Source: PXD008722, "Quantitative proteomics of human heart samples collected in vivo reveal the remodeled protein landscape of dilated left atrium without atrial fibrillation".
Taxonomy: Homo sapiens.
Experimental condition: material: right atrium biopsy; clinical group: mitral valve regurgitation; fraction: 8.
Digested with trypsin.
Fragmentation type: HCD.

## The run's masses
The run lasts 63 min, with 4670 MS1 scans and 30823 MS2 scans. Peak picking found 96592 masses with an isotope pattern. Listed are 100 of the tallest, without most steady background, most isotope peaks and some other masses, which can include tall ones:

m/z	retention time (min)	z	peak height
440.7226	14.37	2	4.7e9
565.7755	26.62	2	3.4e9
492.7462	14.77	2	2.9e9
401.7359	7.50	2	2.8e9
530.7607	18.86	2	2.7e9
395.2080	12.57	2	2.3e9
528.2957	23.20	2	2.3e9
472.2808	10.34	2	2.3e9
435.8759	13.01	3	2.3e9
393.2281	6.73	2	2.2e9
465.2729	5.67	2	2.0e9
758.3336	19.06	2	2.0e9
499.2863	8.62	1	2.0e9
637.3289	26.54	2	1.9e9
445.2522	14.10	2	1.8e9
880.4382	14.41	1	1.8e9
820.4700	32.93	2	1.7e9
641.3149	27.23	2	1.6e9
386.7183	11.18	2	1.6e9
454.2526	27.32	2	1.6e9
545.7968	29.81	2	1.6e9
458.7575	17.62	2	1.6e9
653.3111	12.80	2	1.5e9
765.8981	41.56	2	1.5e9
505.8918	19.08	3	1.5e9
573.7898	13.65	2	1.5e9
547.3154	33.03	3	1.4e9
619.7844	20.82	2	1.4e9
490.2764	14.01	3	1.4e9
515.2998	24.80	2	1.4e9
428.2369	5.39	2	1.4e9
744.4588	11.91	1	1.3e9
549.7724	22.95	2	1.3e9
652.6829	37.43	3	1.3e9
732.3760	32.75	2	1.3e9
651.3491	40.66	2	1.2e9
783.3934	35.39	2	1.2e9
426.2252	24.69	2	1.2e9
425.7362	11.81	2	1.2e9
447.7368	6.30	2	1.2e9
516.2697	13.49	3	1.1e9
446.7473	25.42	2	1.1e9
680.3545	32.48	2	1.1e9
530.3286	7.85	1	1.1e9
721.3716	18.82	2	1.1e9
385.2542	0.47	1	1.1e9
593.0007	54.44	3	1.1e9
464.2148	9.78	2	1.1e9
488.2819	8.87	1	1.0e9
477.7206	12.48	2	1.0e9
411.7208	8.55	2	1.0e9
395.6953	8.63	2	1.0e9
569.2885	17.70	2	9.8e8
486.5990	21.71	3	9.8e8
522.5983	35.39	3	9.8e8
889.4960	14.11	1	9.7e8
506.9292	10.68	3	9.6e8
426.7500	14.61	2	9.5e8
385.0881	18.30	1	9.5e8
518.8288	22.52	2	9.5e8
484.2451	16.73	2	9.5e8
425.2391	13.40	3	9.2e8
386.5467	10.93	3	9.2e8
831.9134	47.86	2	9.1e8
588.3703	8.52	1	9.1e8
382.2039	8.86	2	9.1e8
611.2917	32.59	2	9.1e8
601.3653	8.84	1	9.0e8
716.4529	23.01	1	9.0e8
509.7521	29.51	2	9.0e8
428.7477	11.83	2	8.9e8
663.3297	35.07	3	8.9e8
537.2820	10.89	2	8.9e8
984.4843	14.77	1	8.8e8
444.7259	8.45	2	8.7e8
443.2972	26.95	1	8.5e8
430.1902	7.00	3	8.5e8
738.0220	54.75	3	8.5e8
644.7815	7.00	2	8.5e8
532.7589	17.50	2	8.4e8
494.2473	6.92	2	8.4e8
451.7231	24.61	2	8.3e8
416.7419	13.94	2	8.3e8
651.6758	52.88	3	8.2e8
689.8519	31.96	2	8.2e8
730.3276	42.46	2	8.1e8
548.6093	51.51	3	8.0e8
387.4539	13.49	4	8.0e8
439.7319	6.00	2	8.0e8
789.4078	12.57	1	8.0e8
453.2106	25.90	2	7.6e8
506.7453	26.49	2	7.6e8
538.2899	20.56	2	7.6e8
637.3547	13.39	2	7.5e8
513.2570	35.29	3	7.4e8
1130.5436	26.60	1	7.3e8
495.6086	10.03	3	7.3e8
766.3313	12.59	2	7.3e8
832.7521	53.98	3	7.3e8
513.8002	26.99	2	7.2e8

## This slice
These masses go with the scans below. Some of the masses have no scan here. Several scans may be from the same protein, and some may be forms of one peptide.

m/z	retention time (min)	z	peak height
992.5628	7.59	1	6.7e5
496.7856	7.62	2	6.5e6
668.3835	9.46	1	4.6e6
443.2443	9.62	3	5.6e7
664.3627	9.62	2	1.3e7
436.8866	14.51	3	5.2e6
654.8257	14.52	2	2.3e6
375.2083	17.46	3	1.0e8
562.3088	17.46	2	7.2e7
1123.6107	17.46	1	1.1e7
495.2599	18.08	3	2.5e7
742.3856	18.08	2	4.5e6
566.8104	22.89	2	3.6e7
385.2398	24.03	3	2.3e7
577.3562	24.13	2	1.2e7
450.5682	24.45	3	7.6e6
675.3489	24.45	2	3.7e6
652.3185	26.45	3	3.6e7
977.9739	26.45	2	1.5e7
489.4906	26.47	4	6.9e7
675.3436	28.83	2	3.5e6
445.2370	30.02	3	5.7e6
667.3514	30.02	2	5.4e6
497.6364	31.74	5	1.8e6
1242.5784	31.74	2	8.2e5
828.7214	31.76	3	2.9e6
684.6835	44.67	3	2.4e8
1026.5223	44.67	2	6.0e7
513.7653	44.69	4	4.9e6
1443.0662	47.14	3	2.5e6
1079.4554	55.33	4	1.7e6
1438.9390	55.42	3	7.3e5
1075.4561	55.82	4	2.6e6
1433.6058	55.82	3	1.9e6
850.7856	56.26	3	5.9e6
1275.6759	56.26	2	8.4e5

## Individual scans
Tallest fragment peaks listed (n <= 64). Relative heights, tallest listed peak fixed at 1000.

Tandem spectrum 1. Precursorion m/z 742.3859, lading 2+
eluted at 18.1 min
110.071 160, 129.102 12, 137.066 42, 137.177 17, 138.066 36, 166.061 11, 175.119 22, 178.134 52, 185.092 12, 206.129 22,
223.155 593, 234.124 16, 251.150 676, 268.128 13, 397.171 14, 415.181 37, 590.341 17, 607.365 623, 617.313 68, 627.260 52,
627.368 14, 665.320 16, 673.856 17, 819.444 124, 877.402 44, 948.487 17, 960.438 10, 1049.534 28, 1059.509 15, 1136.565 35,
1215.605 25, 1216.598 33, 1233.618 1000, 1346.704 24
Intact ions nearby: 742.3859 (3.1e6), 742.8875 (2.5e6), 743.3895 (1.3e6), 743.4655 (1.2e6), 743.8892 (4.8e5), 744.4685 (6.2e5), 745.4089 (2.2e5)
Proposed peptide: HLPSTEPDPHVVR
Probability: 0.99
Ions assigned: y11 = 1233.62; b2 = 251.15; y5 = 607.37; a2 = 223.16; immonium H = 110.07; y7 = 819.44; y11++ = 617.31; internal PSTEPD = 627.26; b8 = 877.40; internal PSTE = 415.18; y10 = 1136.57; y11-NH3 = 1216.60; y9 = 1049.53; y11-H2O = 1215.61; y12 = 1346.70; y1 = 175.12; y5-NH3 = 590.34; y12++ = 673.86; y8 = 948.49; b6 = 665.32; internal PS = 185.09

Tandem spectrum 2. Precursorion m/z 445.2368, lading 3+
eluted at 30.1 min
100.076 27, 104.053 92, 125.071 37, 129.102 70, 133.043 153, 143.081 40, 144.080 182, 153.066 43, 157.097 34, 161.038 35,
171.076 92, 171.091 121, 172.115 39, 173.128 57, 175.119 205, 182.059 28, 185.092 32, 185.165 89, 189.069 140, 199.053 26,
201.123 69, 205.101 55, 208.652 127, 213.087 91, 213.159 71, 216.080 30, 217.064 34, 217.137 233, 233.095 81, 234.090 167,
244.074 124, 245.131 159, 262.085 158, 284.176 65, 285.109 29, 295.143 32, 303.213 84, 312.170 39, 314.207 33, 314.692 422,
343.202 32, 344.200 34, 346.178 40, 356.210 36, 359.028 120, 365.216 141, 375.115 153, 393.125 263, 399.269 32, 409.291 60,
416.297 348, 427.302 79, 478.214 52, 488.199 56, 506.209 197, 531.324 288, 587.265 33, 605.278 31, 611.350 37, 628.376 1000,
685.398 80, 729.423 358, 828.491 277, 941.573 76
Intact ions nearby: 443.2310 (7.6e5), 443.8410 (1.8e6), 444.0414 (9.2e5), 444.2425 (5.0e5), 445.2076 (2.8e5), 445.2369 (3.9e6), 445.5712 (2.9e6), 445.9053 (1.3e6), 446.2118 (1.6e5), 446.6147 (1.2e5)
Proposed peptide: C[Carbamidomethyl]TMLVTPDLKR
Probability: 0.99
Ions assigned: y5 = 628.38; y5++ = 314.69; y6 = 729.42; y3 = 416.30; y4 = 531.32; y7 = 828.49; b3 = 393.13; internal ML-CO = 217.14; y1 = 175.12; b4 = 506.21; a2 = 234.09; internal ML = 245.13; b2 = 262.09; a1 = 133.04; b3-H2O = 375.12; y6++ = 365.22; y3++ = 208.65; b2-H2O = 244.07; immonium M = 104.05; internal PD = 213.09; internal LV-CO = 185.17; y2 = 303.21; internal TM = 233.10; y8 = 941.57; internal LV = 213.16; internal VT = 201.12; internal VT-CO = 173.13; b4-H2O = 488.20; internal TM-CO = 205.10; a4 = 478.21; internal TML = 346.18; y5-NH3 = 611.35; y6-H2O++ = 356.21; internal MLV = 344.20; internal LVT = 314.21; b5-H2O = 587.27; y3-NH3 = 399.27; internal PD-CO = 185.09; b5 = 605.28

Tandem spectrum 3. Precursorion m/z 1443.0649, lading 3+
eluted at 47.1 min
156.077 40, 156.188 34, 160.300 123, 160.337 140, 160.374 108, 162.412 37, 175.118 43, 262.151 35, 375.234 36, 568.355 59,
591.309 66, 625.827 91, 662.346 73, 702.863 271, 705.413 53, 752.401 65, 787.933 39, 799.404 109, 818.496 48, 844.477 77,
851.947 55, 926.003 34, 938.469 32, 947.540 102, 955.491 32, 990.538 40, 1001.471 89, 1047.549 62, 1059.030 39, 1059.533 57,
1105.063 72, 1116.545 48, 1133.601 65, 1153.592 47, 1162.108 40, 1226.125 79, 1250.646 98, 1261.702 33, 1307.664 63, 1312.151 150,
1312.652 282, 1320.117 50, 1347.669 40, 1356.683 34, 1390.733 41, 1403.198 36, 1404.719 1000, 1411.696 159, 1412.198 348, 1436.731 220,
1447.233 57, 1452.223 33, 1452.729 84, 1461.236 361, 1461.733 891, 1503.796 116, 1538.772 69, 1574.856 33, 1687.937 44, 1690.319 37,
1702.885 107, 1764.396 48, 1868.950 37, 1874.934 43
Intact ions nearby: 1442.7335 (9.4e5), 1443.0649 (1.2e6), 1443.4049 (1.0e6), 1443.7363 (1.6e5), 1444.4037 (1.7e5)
Proposed peptide: RLQAVHLEGEKEIAIYQDDLEGDAQVPGPPTGVHASEISR isolated at M+2
Probability: 0.99
Ions assigned: y14 = 1404.72; b26++ iso1 = 1461.73; b26++ = 1461.24; b25++ iso1 = 1412.20; b23++ iso1 = 1312.65; y14++ = 702.86; b25++ = 1411.70; b23++ = 1312.15; y15 = 1503.80; y7 = 799.40; y17 = 1702.89; b8 = 947.54; y12 = 1250.65; y12++ = 625.83; b26-NH3++ = 1452.73; b21++ = 1226.13; b15++ = 844.48; y6 = 662.35; b19++ = 1105.06; y5 = 591.31; b10 = 1133.60; y15++ = 752.40; y13 = 1307.66; b18++ = 1047.55; b5 = 568.36; y21++ iso1 = 1059.53; y17++ = 851.95; b6 = 705.41; b7 = 818.50; y22++ = 1116.55; y11 = 1153.59; b15 = 1687.94; y1 = 175.12; y19 = 1874.93; b12 = 1390.73; b24++ = 1347.67; y21++ = 1059.03; b14++ = 787.93; y3 = 375.23; y2 = 262.15; b16++ = 926.00; b26-H2O++ = 1452.22; b11 = 1261.70; b14 = 1574.86; y9-NH3 = 938.47; y9 = 955.49

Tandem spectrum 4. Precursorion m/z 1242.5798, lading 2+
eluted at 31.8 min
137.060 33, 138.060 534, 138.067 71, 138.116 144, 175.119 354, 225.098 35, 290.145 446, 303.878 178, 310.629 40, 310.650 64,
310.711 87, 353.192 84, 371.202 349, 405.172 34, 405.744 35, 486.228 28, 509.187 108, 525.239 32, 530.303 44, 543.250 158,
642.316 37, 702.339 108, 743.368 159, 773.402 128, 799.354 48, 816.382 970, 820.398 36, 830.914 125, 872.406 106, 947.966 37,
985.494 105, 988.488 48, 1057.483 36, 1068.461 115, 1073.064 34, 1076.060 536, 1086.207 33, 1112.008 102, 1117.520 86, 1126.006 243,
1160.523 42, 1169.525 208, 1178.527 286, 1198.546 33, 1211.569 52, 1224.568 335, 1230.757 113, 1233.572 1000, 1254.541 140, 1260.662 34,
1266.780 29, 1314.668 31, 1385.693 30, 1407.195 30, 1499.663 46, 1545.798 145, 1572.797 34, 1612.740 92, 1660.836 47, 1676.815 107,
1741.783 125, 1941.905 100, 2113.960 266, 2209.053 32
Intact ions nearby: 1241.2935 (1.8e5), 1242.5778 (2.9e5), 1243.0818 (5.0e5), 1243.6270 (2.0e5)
Proposed peptide: SYEEISDDERFKIETVGDHSK
Probability: 0.99
Ions assigned: prec-H2O++ = 1233.57; y3 = 371.20; b18 = 2113.96; b19++ = 1126.01; b20++ = 1169.53; y7 = 743.37; y5 = 543.25; y13 = 1545.80; y13++ = 773.40; b14 = 1741.78; y14++ = 830.91; b4 = 509.19; y8 = 872.41; y9 = 985.49; b16 = 1941.91; b13 = 1612.74; y19++ = 1117.52; y3-H2O = 353.19; y17++ = 988.49; y14 = 1660.84; b12 = 1499.66; b20-H2O++ = 1160.52; y6 = 642.32; b18++ = 1057.48; internal HS = 225.10; y11 = 1260.66; y5-H2O = 525.24; y4 = 486.23

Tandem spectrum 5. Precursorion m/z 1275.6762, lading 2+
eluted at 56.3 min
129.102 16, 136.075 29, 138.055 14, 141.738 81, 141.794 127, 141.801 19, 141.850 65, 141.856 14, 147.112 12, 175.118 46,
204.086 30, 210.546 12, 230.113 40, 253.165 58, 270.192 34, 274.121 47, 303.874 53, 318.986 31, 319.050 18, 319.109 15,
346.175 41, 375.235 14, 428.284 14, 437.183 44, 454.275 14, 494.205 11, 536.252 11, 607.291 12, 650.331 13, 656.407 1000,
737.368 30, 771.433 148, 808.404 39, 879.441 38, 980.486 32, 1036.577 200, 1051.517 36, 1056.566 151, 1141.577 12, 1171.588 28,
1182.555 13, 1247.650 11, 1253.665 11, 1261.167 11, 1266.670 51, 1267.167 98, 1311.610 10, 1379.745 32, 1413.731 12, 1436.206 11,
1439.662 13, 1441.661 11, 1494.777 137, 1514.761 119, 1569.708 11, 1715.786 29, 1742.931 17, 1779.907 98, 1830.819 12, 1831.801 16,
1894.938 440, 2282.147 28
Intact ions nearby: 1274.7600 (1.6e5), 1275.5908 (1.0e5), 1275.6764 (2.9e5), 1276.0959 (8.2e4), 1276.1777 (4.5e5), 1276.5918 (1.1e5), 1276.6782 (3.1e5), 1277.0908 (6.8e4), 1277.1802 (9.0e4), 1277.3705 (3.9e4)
Proposed peptide: LRPSPGSLLDTIEDLGDDPALSLR
Probability: 0.90
Ions assigned: y6 = 656.41; b18 = 1894.94; b10 = 1036.58; y10 = 1056.57; y7 = 771.43; b14 = 1494.78; y14 = 1514.76; b17 = 1779.91; prec-NH3++ = 1267.17; b2-NH3 = 253.17; prec-H2O++ = 1266.67; y1 = 175.12; b2 = 270.19; b13 = 1379.75; y11 = 1171.59; y3 = 375.24; b4 = 454.28; y13 = 1413.73
Further peaks fit a co-eluting peptide: LC[Carbamidomethyl]YVALDFEQEMATAASSSSLEK, charge 2, m/z 1275.59; its peaks: y1 = 147.11; b2 = 274.12; b3 = 437.18; b4 = 536.25; b5 = 607.29; y6 = 650.33; y7 = 737.37; y8 = 808.40; y9 = 879.44; y10 = 980.49; y11 = 1051.52; y13 = 1311.61; y14 = 1439.66

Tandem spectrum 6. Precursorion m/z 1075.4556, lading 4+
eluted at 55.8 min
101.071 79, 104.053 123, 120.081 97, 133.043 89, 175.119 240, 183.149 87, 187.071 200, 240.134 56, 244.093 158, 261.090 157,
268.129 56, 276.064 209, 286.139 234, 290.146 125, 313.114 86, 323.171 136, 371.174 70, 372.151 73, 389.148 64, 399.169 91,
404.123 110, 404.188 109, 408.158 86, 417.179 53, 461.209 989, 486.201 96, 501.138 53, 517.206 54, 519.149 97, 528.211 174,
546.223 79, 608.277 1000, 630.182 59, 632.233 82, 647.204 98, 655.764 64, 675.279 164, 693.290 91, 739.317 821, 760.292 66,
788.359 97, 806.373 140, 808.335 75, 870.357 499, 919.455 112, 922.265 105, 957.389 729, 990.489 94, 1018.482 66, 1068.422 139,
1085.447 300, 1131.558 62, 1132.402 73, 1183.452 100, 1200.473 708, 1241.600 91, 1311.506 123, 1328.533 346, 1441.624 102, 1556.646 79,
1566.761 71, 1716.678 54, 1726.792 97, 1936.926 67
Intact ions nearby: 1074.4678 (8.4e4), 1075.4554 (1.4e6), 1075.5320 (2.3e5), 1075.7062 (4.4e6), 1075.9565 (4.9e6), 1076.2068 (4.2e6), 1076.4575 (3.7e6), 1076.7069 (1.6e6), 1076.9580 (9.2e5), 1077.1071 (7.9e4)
Proposed peptide: EGVMEFLLANHPLDC[Carbamidomethyl]PIC[Carbamidomethyl]DQGGEC[Carbamidomethyl]DLQDQSMMFGNDR
Probability: 0.99
Ions assigned: y5 = 608.28; y4 = 461.21; y6 = 739.32; y8 = 957.39; y10 = 1200.47; y7 = 870.36; y11 = 1328.53; y9 = 1085.45; y1 = 175.12; b3 = 286.14; internal DC[Carbamidomethyl] = 276.06; b2 = 187.07; b5-H2O = 528.21; b6-H2O = 675.28; internal DQ = 244.09; internal ME = 261.09; b7 = 806.37; y9-NH3 = 1068.42; y2 = 290.15; y11-NH3 = 1311.51; immonium M = 104.05; b8 = 919.46; internal C[Carbamidomethyl]DQ = 404.12; y3 = 404.19; y12 = 1441.62; y10-NH3 = 1183.45; b7-H2O = 788.36; immonium F = 120.08; b15 = 1726.79; internal PLDC[Carbamidomethyl] = 486.20; b9 = 990.49; b11 = 1241.60; b6 = 693.29; b4-H2O = 399.17; immonium C(cam) = 133.04; internal MEF = 408.16; immonium Q = 101.07; y13 = 1556.65; b5 = 546.22; internal QDQ = 372.15; b14 = 1566.76; internal C[Carbamidomethyl]PI = 371.17; b17 = 1936.93; y11-H2O++ = 655.76; internal LDC[Carbamidomethyl] = 389.15; b3-H2O = 268.13; y14 = 1716.68; internal IC[Carbamidomethyl]DQ = 517.21; b4 = 417.18

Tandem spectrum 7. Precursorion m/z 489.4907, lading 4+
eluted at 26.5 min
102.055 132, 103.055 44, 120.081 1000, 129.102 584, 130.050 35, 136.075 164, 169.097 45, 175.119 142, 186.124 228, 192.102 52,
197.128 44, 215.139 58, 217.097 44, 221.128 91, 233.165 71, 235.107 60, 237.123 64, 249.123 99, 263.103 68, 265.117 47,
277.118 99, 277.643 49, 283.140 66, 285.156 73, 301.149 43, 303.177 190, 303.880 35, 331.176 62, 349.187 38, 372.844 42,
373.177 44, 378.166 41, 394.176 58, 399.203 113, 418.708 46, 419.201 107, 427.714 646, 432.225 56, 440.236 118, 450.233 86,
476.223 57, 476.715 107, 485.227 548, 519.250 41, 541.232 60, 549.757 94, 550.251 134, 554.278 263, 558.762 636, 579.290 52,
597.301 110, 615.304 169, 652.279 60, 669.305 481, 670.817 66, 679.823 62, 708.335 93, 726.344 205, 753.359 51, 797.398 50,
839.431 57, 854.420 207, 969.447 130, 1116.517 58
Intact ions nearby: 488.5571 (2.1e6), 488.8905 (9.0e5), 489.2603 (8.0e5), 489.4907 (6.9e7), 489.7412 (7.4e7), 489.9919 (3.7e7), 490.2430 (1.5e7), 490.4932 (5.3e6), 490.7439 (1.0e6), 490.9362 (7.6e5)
Proposed peptide: GKYTFEIFDGKDNHQR
Probability: 0.99
Ions assigned: immonium F = 120.08; y7++ = 427.71; y9++ = 558.76; y8++ = 485.23; y5 = 669.31; y4 = 554.28; b2 = 186.12; y7 = 854.42; b6 = 726.34; y2 = 303.18; y10++ = 615.30; immonium Y = 136.08; y1 = 175.12; y9-NH3++ = 550.25; immonium E = 102.06; y8 = 969.45; y3 = 440.24; y6++ = 399.20; b5 = 597.30; y8-NH3++ = 476.72; y7-NH3++ = 419.20; internal FE = 277.12; internal TF = 249.12; y9-H2O++ = 549.76; b6-H2O = 708.34; internal TF-CO = 221.13; b4 = 450.23; internal FD = 263.10; y11-H2O++ = 670.82; internal YT-CO = 237.12; y11++ = 679.82; b3-H2O = 331.18; internal YTFE = 541.23; internal FD-CO = 235.11; y5-NH3 = 652.28; y9 = 1116.52; y8-H2O++ = 476.22; b7 = 839.43; b4-H2O = 432.23; b5-H2O = 579.29; y12++ = 753.36; y6 = 797.40; y4++ = 277.64; internal YT = 265.12; y7-H2O++ = 418.71; b2-NH3 = 169.10; y9+++ iso1 = 373.18; internal DGK = 301.15; y9+++ = 372.84; internal TFE = 378.17; b3 = 349.19

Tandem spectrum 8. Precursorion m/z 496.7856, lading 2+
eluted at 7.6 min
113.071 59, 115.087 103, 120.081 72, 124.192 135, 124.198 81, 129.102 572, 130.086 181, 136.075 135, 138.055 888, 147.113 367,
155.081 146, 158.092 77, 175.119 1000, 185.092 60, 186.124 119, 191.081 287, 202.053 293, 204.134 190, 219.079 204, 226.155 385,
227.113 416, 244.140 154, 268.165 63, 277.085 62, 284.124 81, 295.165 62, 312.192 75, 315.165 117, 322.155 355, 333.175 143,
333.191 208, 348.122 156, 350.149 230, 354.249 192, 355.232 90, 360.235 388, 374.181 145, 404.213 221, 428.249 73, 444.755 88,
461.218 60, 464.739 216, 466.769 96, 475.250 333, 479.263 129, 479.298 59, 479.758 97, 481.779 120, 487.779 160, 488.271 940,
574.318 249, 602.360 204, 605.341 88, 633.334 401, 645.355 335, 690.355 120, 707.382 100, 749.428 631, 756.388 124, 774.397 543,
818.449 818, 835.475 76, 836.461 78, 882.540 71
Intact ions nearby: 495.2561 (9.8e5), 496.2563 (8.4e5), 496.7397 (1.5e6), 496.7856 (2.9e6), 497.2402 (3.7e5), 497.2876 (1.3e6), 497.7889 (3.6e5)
Proposed peptide: SRFLEGKR
Probability: 0.98
Ions assigned: y1 = 175.12; prec-NH3++ = 488.27; b7 = 818.45; y6 = 749.43; b2-NH3 = 227.11; b5 = 633.33; y3 = 360.24; y5 = 602.36; prec-H2O++ = 487.78; b2 = 244.14; b3-NH3 = 374.18; b6 = 690.36; internal EGK = 315.17; a5 = 605.34; y7-NH3++ = 444.76; y1-NH3 = 158.09; internal LEGK = 428.25; immonium F = 120.08

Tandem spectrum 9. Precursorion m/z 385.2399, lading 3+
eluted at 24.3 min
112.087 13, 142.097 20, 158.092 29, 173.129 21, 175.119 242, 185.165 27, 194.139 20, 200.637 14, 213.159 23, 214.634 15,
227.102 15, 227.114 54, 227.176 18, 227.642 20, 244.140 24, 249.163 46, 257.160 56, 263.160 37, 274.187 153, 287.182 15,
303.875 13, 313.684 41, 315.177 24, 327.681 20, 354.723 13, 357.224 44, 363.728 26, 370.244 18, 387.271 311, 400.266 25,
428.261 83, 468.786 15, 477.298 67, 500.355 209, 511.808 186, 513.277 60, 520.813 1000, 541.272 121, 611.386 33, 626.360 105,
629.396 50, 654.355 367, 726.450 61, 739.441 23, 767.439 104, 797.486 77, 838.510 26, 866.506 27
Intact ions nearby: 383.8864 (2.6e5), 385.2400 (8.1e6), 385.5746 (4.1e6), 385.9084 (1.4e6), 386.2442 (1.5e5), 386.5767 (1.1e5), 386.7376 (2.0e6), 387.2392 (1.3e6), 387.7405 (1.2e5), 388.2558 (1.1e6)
Proposed peptide: ISRAPEILVR
Probability: 0.99
Ions assigned: y9++ = 520.81; b6 = 654.36; y3 = 387.27; y1 = 175.12; y4 = 500.36; y9-H2O++ = 511.81; y2 = 274.19; a6 = 626.36; b7 = 767.44; b4 = 428.26; y7 = 797.49; y8++ = 477.30; y6 = 726.45; y2-NH3 = 257.16; y5 = 629.40; b3 = 357.22; b5++ = 263.16; y5-H2O = 611.39; y1-NH3 = 158.09; internal LV-CO = 185.17; y6++ = 363.73; a4 = 400.27; internal SR = 244.14; internal SRA = 315.18; a7 = 739.44; internal LV = 213.16; a2 = 173.13; b6++ = 327.68; y3++ = 194.14; y3-NH3 = 370.24; internal IL = 227.18; y8-NH3++ = 468.79; b4++ = 214.63; internal PE = 227.10; immonium R-NH3 = 112.09; y6-H2O++ = 354.72

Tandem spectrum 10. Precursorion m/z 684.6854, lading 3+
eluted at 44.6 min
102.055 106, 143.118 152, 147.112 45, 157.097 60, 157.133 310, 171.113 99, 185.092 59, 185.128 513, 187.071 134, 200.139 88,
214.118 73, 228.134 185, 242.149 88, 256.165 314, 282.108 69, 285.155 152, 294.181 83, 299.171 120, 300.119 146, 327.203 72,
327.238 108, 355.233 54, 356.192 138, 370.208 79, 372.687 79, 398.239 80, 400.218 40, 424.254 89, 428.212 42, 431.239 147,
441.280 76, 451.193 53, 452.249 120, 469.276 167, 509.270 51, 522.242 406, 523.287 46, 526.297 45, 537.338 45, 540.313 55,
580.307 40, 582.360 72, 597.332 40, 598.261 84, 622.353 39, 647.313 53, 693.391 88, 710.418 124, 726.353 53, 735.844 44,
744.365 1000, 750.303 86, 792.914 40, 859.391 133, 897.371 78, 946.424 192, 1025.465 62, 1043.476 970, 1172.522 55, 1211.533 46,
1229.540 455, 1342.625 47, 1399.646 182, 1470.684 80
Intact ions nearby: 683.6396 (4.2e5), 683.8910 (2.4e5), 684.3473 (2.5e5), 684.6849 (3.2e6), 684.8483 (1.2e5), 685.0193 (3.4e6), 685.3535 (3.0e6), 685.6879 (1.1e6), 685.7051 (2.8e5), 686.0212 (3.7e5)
Proposed peptide: IAAVNLAGIGEPSDPSEHFK
Probability: 0.99
Ions assigned: y6 = 744.37; y9 = 1043.48; b2 = 185.13; y11 = 1229.54; y9++ = 522.24; b3 = 256.17; a2 = 157.13; y8 = 946.42; internal NL = 228.13; y13 = 1399.65; b5 = 469.28; internal AVN = 285.16; internal AV-CO = 143.12; y3 = 431.24; internal PSD = 300.12; internal AAVN = 356.19; internal GE = 187.07; y7 = 859.39; b8 = 710.42; internal NLA = 299.17; b5-NH3 = 452.25; a4 = 327.24; immonium E = 102.06; internal AV = 171.11; b8-NH3 = 693.39; internal AAV = 242.15; internal NL-CO = 200.14; internal PSEHF = 598.26; y2 = 294.18; internal AVNL = 398.24; y14 = 1470.68; y6++ = 372.69; a5 = 441.28; internal VN = 214.12; b6 = 582.36; internal VNL = 327.20; internal PSD-H2O = 282.11; y9-H2O = 1025.47; internal PS-CO = 157.10; internal PS = 185.09; y10 = 1172.52; b4 = 355.23; y5 = 647.31; internal PSEH = 451.19; y6-H2O = 726.35; y12 = 1342.63; y11-H2O = 1211.53; y1 = 147.11; y14++ = 735.84

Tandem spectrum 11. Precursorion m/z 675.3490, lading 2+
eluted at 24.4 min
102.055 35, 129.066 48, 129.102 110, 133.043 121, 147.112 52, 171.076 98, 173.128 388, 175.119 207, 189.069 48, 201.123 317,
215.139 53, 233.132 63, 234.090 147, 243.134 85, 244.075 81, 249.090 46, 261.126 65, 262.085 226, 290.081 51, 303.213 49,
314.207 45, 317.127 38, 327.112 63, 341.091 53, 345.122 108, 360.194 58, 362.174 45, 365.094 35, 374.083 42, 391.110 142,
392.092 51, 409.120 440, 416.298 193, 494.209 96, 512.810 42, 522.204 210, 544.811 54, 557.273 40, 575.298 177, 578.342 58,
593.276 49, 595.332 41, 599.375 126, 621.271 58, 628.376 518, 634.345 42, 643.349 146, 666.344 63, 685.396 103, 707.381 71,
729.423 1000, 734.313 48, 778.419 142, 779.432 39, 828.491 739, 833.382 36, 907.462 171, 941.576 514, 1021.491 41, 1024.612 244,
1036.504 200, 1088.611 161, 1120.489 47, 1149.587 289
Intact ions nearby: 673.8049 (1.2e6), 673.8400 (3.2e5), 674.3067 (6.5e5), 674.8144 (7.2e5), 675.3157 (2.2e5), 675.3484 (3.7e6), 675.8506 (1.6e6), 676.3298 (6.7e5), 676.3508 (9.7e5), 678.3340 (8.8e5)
Against scan 2, this peptide measures about 15.99 Da heavier. Recurring here: scan 2's b2, y1, y2, y3, y5, y6, y7 and y8. Moved by the same mass: scan 2's b3 to 409.12, b4 to 522.20, b5 to 621.27.
Proposed peptide: C[Carbamidomethyl]TM[Oxidation]LVTPDLKR
Probability: 0.99
Ions assigned: y6 = 729.42; y7 = 828.49; y5 = 628.38; y8 = 941.58; b3 = 409.12; internal VT-CO = 173.13; internal VT = 201.12; y9-CH4SO = 1024.61; b2 = 262.09; b4 = 522.20; y1 = 175.12; y3 = 416.30; y9 = 1088.61; a2 = 234.09; prec-CH4SO++ = 643.35; b3-H2O = 391.11; a1 = 133.04; b3-CH4SO = 345.12; a4 = 494.21; b2-H2O = 244.08; internal M[Oxidation]L = 261.13; internal M[Oxidation]L-CO = 233.13; prec-H2O++ = 666.34; internal M[Oxidation]LV = 360.19; b5 = 621.27; y9++ = 544.81; a5 = 593.28; y2 = 303.21; internal TM[Oxidation] = 249.09; internal TM[Oxidation]L = 362.17; internal LVT = 314.21; y9-CH4SO++ = 512.81; y10++ = 595.33; b5-CH4SO = 557.27

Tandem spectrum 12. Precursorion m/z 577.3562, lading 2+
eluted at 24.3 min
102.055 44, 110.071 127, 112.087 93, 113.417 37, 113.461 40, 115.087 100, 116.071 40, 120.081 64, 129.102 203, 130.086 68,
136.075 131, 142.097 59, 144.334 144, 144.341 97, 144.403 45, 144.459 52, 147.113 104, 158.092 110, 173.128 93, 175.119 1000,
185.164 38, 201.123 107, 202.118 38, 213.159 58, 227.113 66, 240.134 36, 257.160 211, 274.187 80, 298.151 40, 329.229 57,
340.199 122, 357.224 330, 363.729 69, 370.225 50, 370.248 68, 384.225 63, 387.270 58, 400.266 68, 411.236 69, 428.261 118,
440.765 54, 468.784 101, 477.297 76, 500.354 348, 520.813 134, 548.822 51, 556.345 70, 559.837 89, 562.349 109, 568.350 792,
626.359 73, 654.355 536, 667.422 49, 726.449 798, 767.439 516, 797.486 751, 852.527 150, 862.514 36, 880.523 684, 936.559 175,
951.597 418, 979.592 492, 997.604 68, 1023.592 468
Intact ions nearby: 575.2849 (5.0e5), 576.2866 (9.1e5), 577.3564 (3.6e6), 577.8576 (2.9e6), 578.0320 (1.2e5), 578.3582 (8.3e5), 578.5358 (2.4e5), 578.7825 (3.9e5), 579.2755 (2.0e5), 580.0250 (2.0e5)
Same neutral mass as scan 9, at another charge and at about the same time. The peaks in common include that scan's y2, y3, y4, y6, y6++, y7, y8++ and y9++.
Proposed peptide: ISRAPEILVR
Probability: 0.99
Ions assigned: y1 = 175.12; y6 = 726.45; prec-H2O++ = 568.35; y7 = 797.49; b8 = 880.52; b6 = 654.36; b7 = 767.44; b9 = 979.59; y9-NH3 = 1023.59; a9 = 951.60; y4 = 500.35; b3 = 357.22; y2-NH3 = 257.16; y8-NH3 = 936.56; a8 = 852.53; y9++ = 520.81; b3-NH3 = 340.20; b4 = 428.26; y1-NH3 = 158.09; b2 = 201.12; y8-NH3++ = 468.78; immonium R-NH3 = 112.09; a2 = 173.13; y2 = 274.19; y8++ = 477.30; a6 = 626.36; y6++ = 363.73; b4-NH3 = 411.24; a4 = 400.27; y3-NH3 = 370.25; b7++ = 384.23; internal LV = 213.16; y3 = 387.27; a3 = 329.23; b8++ = 440.77; immonium E = 102.06; internal LV-CO = 185.16; b8-H2O = 862.51

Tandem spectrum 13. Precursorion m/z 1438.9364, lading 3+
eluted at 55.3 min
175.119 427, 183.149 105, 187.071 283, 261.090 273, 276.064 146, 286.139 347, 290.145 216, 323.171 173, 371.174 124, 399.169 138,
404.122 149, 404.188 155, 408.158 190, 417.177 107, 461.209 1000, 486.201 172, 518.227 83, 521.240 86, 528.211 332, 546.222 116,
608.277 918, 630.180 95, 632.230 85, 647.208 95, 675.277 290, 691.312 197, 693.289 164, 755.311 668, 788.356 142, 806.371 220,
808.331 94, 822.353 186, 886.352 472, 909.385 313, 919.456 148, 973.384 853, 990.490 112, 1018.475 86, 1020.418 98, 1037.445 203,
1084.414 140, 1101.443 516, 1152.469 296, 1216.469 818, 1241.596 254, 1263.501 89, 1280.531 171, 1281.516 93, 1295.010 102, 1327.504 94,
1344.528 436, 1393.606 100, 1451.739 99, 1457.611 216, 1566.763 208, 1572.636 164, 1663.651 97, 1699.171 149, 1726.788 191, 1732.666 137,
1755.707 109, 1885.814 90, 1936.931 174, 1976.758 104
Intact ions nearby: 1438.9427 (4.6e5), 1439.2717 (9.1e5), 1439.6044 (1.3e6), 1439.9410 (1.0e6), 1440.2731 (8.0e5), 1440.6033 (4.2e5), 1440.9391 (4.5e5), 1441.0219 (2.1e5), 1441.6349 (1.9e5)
Against scan 6, the neutral mass is about 15.99 Da heavier. The peaks in common include scan 6's b14, b15, b17, y1, y2, y3, y4 and y5. Moved by the same mass: that scan's y6 to 755.31, y7 to 886.35, y8 to 973.38, y9 to 1101.44, y10 to 1216.47.
Proposed peptide: EGVMEFLLANHPLDC[Carbamidomethyl]PIC[Carbamidomethyl]DQGGEC[Carbamidomethyl]DLQDQSMM[Oxidation]FGNDR
Probability: 0.98
Ions assigned: y4 = 461.21; y5 = 608.28; y8 = 973.38; y10 = 1216.47; y6 = 755.31; y9 = 1101.44; y7 = 886.35; y11 = 1344.53; y1 = 175.12; b3 = 286.14; b5-H2O = 528.21; y8-CH4SO = 909.39; y10-CH4SO = 1152.47; b6-H2O = 675.28; b2 = 187.07; internal ME = 261.09; b11 = 1241.60; b7 = 806.37; y2 = 290.15; y12 = 1457.61; b14 = 1566.76; y9-CH4SO = 1037.45; y6-CH4SO = 691.31; b15 = 1726.79; internal MEF = 408.16; y7-CH4SO = 822.35; b17 = 1936.93; internal PLDC[Carbamidomethyl] = 486.20; y11-CH4SO = 1280.53; b6 = 693.29; y13 = 1572.64; y3 = 404.19; internal C[Carbamidomethyl]DQ = 404.12; b8 = 919.46; internal DC[Carbamidomethyl] = 276.06; b7-H2O = 788.36; y9-NH3 = 1084.41; b4-H2O = 399.17; y14 = 1732.67; internal C[Carbamidomethyl]PI = 371.17; b5 = 546.22; b9 = 990.49; b4 = 417.18; y22++ = 1295.01; y12-CH4SO = 1393.61; b13 = 1451.74; y11-NH3 = 1327.50; internal MEFL = 521.24; a5 = 518.23

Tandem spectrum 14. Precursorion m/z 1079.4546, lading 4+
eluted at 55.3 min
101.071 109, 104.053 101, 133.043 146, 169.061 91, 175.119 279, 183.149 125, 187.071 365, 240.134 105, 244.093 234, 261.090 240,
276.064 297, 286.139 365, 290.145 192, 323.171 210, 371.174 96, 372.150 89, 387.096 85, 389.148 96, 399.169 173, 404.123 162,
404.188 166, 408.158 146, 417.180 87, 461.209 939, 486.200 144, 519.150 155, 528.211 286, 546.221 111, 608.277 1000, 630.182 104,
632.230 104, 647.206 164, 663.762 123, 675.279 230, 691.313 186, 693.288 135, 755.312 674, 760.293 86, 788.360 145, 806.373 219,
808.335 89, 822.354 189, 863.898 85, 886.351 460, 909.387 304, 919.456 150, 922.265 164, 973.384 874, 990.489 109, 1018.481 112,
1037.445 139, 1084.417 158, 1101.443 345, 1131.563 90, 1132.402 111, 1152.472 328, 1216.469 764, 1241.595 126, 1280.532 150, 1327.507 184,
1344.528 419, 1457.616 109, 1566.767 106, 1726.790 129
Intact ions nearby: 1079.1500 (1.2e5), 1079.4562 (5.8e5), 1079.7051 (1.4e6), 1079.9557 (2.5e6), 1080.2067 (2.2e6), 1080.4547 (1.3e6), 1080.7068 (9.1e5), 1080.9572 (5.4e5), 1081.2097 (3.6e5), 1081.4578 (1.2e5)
The same neutral mass as scan 13, at another charge and at about the same time. The peaks in common include scan 13's y5, y6, y7, y8, y9, y10, y11 and y12.
Proposed peptide: EGVMEFLLANHPLDC[Carbamidomethyl]PIC[Carbamidomethyl]DQGGEC[Carbamidomethyl]DLQDQSMM[Oxidation]FGNDR
Probability: 0.98
Ions assigned: y5 = 608.28; y4 = 461.21; y8 = 973.38; y10 = 1216.47; y6 = 755.31; y7 = 886.35; y11 = 1344.53; b3 = 286.14; b2 = 187.07; y9 = 1101.44; y10-CH4SO = 1152.47; y8-CH4SO = 909.39; internal DC[Carbamidomethyl] = 276.06; b5-H2O = 528.21; y1 = 175.12; internal ME = 261.09; internal DQ = 244.09; b6-H2O = 675.28; b7 = 806.37; y2 = 290.15; y7-CH4SO = 822.35; y6-CH4SO = 691.31; y11-NH3 = 1327.51; b4-H2O = 399.17; y3 = 404.19; internal C[Carbamidomethyl]DQ = 404.12; y9-NH3 = 1084.42; y11-CH4SO = 1280.53; b8 = 919.46; immonium C(cam) = 133.04; internal MEF = 408.16; b7-H2O = 788.36; internal PLDC[Carbamidomethyl] = 486.20; y9-CH4SO = 1037.45; b6 = 693.29; b15 = 1726.79; b11 = 1241.60; y11-H2O++ = 663.76; b5 = 546.22; b9 = 990.49; immonium Q = 101.07; y12 = 1457.62; b14 = 1566.77; immonium M = 104.05; internal LDC[Carbamidomethyl] = 389.15; internal C[Carbamidomethyl]PI = 371.17; b2-H2O = 169.06; internal QDQ = 372.15; b4 = 417.18; b15++ = 863.90

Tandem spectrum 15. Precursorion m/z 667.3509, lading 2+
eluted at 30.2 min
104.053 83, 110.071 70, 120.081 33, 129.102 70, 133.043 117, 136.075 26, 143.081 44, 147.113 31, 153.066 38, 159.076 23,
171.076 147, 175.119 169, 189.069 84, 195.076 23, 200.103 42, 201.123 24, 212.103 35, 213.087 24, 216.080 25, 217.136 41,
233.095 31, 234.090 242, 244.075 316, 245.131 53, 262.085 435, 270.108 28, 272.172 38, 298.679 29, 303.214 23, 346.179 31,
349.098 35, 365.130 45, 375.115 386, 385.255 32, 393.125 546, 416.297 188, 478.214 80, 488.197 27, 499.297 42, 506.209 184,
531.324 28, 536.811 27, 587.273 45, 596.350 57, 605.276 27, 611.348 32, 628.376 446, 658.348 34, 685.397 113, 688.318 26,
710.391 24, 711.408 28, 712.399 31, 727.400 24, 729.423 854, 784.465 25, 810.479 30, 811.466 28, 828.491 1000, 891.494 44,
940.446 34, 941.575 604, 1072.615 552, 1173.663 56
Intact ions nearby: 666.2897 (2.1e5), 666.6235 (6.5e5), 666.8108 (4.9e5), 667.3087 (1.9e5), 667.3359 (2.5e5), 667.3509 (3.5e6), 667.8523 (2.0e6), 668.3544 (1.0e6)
Same neutral mass as scan 2, at another charge and at about the same time. Recurring here: scan 2's y1, y2, y3, y4, y5, y6, y7 and y8.
Proposed peptide: C[Carbamidomethyl]TMLVTPDLKR
Probability: 0.99
Ions assigned: y7 = 828.49; y6 = 729.42; y8 = 941.58; y9 = 1072.62; b3 = 393.13; y5 = 628.38; b2 = 262.09; b3-H2O = 375.12; b2-H2O = 244.08; a2 = 234.09; y3 = 416.30; b4 = 506.21; y1 = 175.12; a1 = 133.04; immonium M = 104.05; a4 = 478.21; y10 = 1173.66; internal ML = 245.13; a3 = 365.13; internal ML-CO = 217.14; prec-H2O++ = 658.35; y5-NH3 = 611.35; internal TM = 233.10; y6-NH3 = 712.40; internal TML = 346.18; y7-H2O = 810.48; y7-NH3 = 811.47; y4 = 531.32; y6-H2O = 711.41; y9++ = 536.81; b4-H2O = 488.20; b5 = 605.28; b6-H2O = 688.32; internal PD = 213.09; internal VT = 201.12; y2 = 303.21

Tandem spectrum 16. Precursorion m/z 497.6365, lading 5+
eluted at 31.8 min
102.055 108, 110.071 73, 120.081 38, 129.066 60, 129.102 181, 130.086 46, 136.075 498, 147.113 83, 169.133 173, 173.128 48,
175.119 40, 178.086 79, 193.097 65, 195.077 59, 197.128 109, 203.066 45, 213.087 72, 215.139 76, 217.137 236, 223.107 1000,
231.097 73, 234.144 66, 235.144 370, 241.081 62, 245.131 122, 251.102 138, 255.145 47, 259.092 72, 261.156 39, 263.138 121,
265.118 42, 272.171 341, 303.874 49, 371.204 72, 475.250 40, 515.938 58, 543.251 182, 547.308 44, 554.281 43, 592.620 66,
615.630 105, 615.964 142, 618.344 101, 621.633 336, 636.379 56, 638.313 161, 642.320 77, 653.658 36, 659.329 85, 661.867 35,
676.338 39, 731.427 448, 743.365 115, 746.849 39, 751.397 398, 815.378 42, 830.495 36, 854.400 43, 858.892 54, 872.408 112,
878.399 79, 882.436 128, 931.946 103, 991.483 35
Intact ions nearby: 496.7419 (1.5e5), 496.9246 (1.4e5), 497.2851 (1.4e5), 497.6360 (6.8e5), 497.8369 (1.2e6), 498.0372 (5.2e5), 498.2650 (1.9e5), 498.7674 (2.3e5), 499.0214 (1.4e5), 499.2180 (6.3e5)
Same neutral mass as scan 4, in a different charge state and at about the same time. Shared peaks include scan 4's y3, y5, y6, y7 and y8.
Proposed peptide: SYEEISDDERFKIETVGDHSK
Probability: 0.99
Ions assigned: a2 = 223.11; immonium Y = 136.08; y16+++ = 621.63; y5 = 543.25; y1-H2O = 129.10; b2 = 251.10; y7 = 743.37; y8 = 872.41; immonium E = 102.06; y16++ = 931.95; y17+++ = 659.33; y1 = 147.11; y6 = 642.32; internal ET = 231.10; immonium H = 110.07; internal EE = 259.09; internal ET-H2O = 213.09; y3 = 371.20; y15+++ = 592.62; y2 = 234.14; internal EE-H2O = 241.08; y13+++ = 515.94; y1-NH3 = 130.09; internal SD = 203.07; y14+++ = 554.28; y8-H2O = 854.40; immonium F = 120.08

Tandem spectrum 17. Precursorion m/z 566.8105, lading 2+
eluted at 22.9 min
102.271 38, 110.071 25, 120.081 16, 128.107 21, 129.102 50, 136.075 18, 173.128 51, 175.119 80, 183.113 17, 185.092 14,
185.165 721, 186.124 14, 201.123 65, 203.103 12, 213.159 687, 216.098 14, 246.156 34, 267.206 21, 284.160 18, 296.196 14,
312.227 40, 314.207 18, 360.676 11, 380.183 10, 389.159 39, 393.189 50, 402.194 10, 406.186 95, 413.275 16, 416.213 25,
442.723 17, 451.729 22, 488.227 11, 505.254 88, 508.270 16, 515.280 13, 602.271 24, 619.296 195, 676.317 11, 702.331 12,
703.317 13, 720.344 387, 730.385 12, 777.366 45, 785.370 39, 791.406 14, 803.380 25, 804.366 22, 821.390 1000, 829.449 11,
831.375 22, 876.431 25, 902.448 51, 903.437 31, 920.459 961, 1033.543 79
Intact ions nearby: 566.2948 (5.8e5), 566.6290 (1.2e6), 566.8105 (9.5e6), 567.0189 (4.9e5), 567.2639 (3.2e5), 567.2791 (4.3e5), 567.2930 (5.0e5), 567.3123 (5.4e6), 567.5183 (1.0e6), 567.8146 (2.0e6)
Proposed peptide: VLVTTNVC[Carbamidomethyl]AR
Probability: 0.99
Ions assigned: y7 = 821.39; y8 = 920.46; a2 = 185.17; b2 = 213.16; y6 = 720.34; y5 = 619.30; y3 = 406.19; y4 = 505.25; y1 = 175.12; y9 = 1033.54; internal VT = 201.12; y8-H2O = 902.45; internal VT-CO = 173.13; b3 = 312.23; y3-NH3 = 389.16; y2 = 246.16; y8-NH3 = 903.44; internal VTTN = 416.21; y7-H2O = 803.38; y5-NH3 = 602.27; y7-NH3 = 804.37; y8-H2O++ = 451.73; internal LVT = 314.21; internal VT-H2O = 183.11; y9-H2O++ = 508.27; b4 = 413.28; internal TN = 216.10; internal LVT-H2O = 296.20; internal TT-H2O = 185.09; y6-NH3 = 703.32; y6-H2O = 702.33; internal TT = 203.10; y4-NH3 = 488.23; y6++ = 360.68; y7-H2O++ = 402.19

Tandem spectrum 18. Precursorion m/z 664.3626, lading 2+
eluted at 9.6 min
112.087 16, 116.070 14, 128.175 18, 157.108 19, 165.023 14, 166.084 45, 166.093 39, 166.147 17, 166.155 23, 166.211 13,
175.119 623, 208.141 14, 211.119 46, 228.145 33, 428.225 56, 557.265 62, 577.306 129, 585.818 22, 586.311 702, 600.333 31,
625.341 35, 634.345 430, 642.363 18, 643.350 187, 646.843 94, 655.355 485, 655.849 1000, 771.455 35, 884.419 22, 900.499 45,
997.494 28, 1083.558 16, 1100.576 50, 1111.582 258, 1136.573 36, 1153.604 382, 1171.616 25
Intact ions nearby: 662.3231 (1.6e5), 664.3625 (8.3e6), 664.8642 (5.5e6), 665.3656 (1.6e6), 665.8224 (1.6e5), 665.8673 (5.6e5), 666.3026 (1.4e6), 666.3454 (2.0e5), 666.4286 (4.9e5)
Proposed peptide: ARAEEAAGQLRR
Probability: 0.99
Ions assigned: prec-NH3++ = 655.85; y1 = 175.12; prec-H2O++ = 655.36; b11 = 1153.60; b11++ = 577.31; b5 = 557.27; b4 = 428.23; y10 = 1100.58; b2-NH3 = 211.12; y8 = 900.50; b11-NH3 = 1136.57; y7 = 771.46; b2 = 228.15; b10 = 997.49; b9 = 884.42; y1-H2O = 157.11; immonium R-NH3 = 112.09; y10-NH3 = 1083.56

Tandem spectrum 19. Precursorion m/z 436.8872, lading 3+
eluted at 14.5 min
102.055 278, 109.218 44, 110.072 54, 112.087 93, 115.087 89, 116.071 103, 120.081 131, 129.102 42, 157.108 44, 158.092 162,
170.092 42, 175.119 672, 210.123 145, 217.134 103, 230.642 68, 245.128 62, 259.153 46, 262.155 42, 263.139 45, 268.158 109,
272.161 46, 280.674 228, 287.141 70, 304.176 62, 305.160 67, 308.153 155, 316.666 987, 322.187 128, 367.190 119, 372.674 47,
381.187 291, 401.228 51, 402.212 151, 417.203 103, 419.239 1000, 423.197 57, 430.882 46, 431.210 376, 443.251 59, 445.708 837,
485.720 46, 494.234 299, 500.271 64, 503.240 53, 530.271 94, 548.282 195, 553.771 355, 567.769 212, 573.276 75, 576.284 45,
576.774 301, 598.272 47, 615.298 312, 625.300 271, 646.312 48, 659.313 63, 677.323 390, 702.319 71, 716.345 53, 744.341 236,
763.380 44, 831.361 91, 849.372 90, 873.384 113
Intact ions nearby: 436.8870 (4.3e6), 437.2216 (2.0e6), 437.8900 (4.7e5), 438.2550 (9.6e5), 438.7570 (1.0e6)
Proposed peptide: RFRGDEEPFR
Probability: 0.99
Ions assigned: y3 = 419.24; b5++ = 316.67; b7++ = 445.71; y1 = 175.12; y5 = 677.32; prec-NH3+++ = 431.21; b5-NH3 = 615.30; y9++ = 576.77; b8++ = 494.23; b6++ = 381.19; immonium E = 102.06; b6-NH3 = 744.34; b9++ = 567.77; y4 = 548.28; y1-NH3 = 158.09; b5-NH3++ = 308.15; y3-NH3 = 402.21; y3++ = 210.12; immonium F = 120.08; y2 = 322.19; b7-NH3 = 873.38; internal PF-CO = 217.13; y4-H2O = 530.27; immonium R-NH3 = 112.09; y7-H2O = 831.36; y7 = 849.37; b3++ = 230.64; y2-NH3 = 305.16; b4-NH3 = 500.27; y5-H2O = 659.31; b2 = 304.18; internal PF = 245.13; b3-NH3 = 443.25; y8++ = 503.24; y3-H2O = 401.23; b6-NH3++ = 372.67; b8-NH3++ = 485.72; b4++ = 259.15; prec-H2O+++ = 430.88; y1-H2O = 157.11

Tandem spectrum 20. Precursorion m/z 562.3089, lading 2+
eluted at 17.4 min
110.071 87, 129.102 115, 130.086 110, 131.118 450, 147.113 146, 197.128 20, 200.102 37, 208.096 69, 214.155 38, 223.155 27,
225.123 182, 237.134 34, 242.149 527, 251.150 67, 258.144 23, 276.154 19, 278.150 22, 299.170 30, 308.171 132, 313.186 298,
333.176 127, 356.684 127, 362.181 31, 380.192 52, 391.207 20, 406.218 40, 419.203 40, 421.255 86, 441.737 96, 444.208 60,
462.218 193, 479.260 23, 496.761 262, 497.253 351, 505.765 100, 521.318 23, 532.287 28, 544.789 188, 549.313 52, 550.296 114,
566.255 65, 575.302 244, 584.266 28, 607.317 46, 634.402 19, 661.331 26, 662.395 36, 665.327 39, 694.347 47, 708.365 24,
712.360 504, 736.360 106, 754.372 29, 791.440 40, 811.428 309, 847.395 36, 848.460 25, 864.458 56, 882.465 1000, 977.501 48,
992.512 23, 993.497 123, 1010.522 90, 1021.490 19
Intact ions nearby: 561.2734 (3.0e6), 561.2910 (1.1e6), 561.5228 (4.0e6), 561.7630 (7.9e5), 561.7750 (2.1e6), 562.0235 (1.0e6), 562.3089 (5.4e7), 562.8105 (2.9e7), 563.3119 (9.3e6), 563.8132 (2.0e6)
Proposed peptide: LQAVHLEGEK
Probability: 0.99
Ions assigned: y8 = 882.47; b2 = 242.15; y6 = 712.36; y9-NH3++ = 497.25; y7 = 811.43; b3 = 313.19; y9-H2O++ = 496.76; y5 = 575.30; y4 = 462.22; b2-NH3 = 225.12; y1 = 147.11; internal AVH = 308.17; y3 = 333.18; y6++ = 356.68; y9-NH3 = 993.50; y1-H2O = 129.10; y1-NH3 = 130.09; y9++ = 505.77; y8++ = 441.74; y9 = 1010.52; immonium H = 110.07; internal AVHL = 421.26; internal HL = 251.15; y4-H2O = 444.21; y8-H2O = 864.46; b5 = 549.31; internal HLE = 380.19; b9 = 977.50; y6-H2O = 694.35; y7++ = 406.22; b7 = 791.44; a2 = 214.16; internal QA = 200.10; b6 = 662.40; internal VH = 237.13; internal HLE-H2O = 362.18; internal QAV = 299.17; b5-NH3 = 532.29; internal HL-CO = 223.16; b8 = 848.46; y2-H2O = 258.14; y9-H2O = 992.51; a5 = 521.32; internal VHLE = 479.26; y2 = 276.15; a6 = 634.40

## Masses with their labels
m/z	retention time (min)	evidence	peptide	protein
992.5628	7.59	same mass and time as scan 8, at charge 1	SRFLEGKR	NDUFS1
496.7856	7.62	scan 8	SRFLEGKR	NDUFS1
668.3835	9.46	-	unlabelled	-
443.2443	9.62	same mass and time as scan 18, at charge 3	ARAEEAAGQLRR	RDH14
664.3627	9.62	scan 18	ARAEEAAGQLRR	RDH14
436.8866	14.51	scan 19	RFRGDEEPFR	MYOM2
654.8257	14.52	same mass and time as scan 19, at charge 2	RFRGDEEPFR	MYOM2
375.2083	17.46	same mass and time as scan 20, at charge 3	LQAVHLEGEK	MYOM2
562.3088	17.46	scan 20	LQAVHLEGEK	MYOM2
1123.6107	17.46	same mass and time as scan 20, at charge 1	LQAVHLEGEK	MYOM2
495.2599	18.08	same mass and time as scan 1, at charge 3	HLPSTEPDPHVVR	HNRNPUL1
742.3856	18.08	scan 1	HLPSTEPDPHVVR	HNRNPUL1
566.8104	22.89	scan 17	VLVTTNVC[Carbamidomethyl]AR	DDX19A (or a close relative)
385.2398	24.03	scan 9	ISRAPEILVR	MYOM2
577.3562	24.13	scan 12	ISRAPEILVR	MYOM2
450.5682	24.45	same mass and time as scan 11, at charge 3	C[Carbamidomethyl]TM[Oxidation]LVTPDLKR	MYOM2
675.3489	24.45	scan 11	C[Carbamidomethyl]TM[Oxidation]LVTPDLKR	MYOM2
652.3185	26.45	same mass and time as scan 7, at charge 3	GKYTFEIFDGKDNHQR	MYOM2
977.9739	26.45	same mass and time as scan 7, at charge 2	GKYTFEIFDGKDNHQR	MYOM2
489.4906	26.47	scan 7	GKYTFEIFDGKDNHQR	MYOM2
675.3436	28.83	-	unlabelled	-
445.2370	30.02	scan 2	C[Carbamidomethyl]TMLVTPDLKR	MYOM2
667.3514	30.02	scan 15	C[Carbamidomethyl]TMLVTPDLKR	MYOM2
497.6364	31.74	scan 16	SYEEISDDERFKIETVGDHSK	MYOM2
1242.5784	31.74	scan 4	SYEEISDDERFKIETVGDHSK	MYOM2
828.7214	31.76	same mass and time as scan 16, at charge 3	SYEEISDDERFKIETVGDHSK	MYOM2
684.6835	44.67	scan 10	IAAVNLAGIGEPSDPSEHFK	MYOM2
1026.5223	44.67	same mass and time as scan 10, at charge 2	IAAVNLAGIGEPSDPSEHFK	MYOM2
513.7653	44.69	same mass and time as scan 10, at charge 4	IAAVNLAGIGEPSDPSEHFK	MYOM2
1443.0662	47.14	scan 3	RLQAVHLEGEKEIAIYQDDLEGDAQVPGPPTGVHASEISR isolated at M+2	MYOM2
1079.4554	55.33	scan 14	EGVMEFLLANHPLDC[Carbamidomethyl]PIC[Carbamidomethyl]DQGGEC[Carbamidomethyl]DLQDQSMM[Oxidation]FGNDR	NDUFS1
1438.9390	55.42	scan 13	EGVMEFLLANHPLDC[Carbamidomethyl]PIC[Carbamidomethyl]DQGGEC[Carbamidomethyl]DLQDQSMM[Oxidation]FGNDR	NDUFS1
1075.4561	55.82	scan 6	EGVMEFLLANHPLDC[Carbamidomethyl]PIC[Carbamidomethyl]DQGGEC[Carbamidomethyl]DLQDQSMMFGNDR	NDUFS1
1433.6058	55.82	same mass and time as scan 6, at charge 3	EGVMEFLLANHPLDC[Carbamidomethyl]PIC[Carbamidomethyl]DQGGEC[Carbamidomethyl]DLQDQSMMFGNDR	NDUFS1
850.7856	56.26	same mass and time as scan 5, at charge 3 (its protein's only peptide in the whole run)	LRPSPGSLLDTIEDLGDDPALSLR	REEP2 (rests on one peptide)
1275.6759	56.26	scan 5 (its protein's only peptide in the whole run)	LRPSPGSLLDTIEDLGDDPALSLR	REEP2 (rests on one peptide)

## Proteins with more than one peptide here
- Scans 2, 3, 4, 7, 9, 10, 11, 12, 15, 16, 19 and 20: 8 peptides of Myomesin-2 (MYOM2, P54296). These scans cover residues 150-159, 248-257, 299-309, 485-524, 785-804, 946-966 and 1299-1314 of its 1465 residues.
- Scans 6, 8, 13 and 14: 2 peptides of NADH-ubiquinone oxidoreductase 75 kDa subunit, mitochondrial (NDUFS1, P28331). These scans cover residues 114-158 of its 727 residues.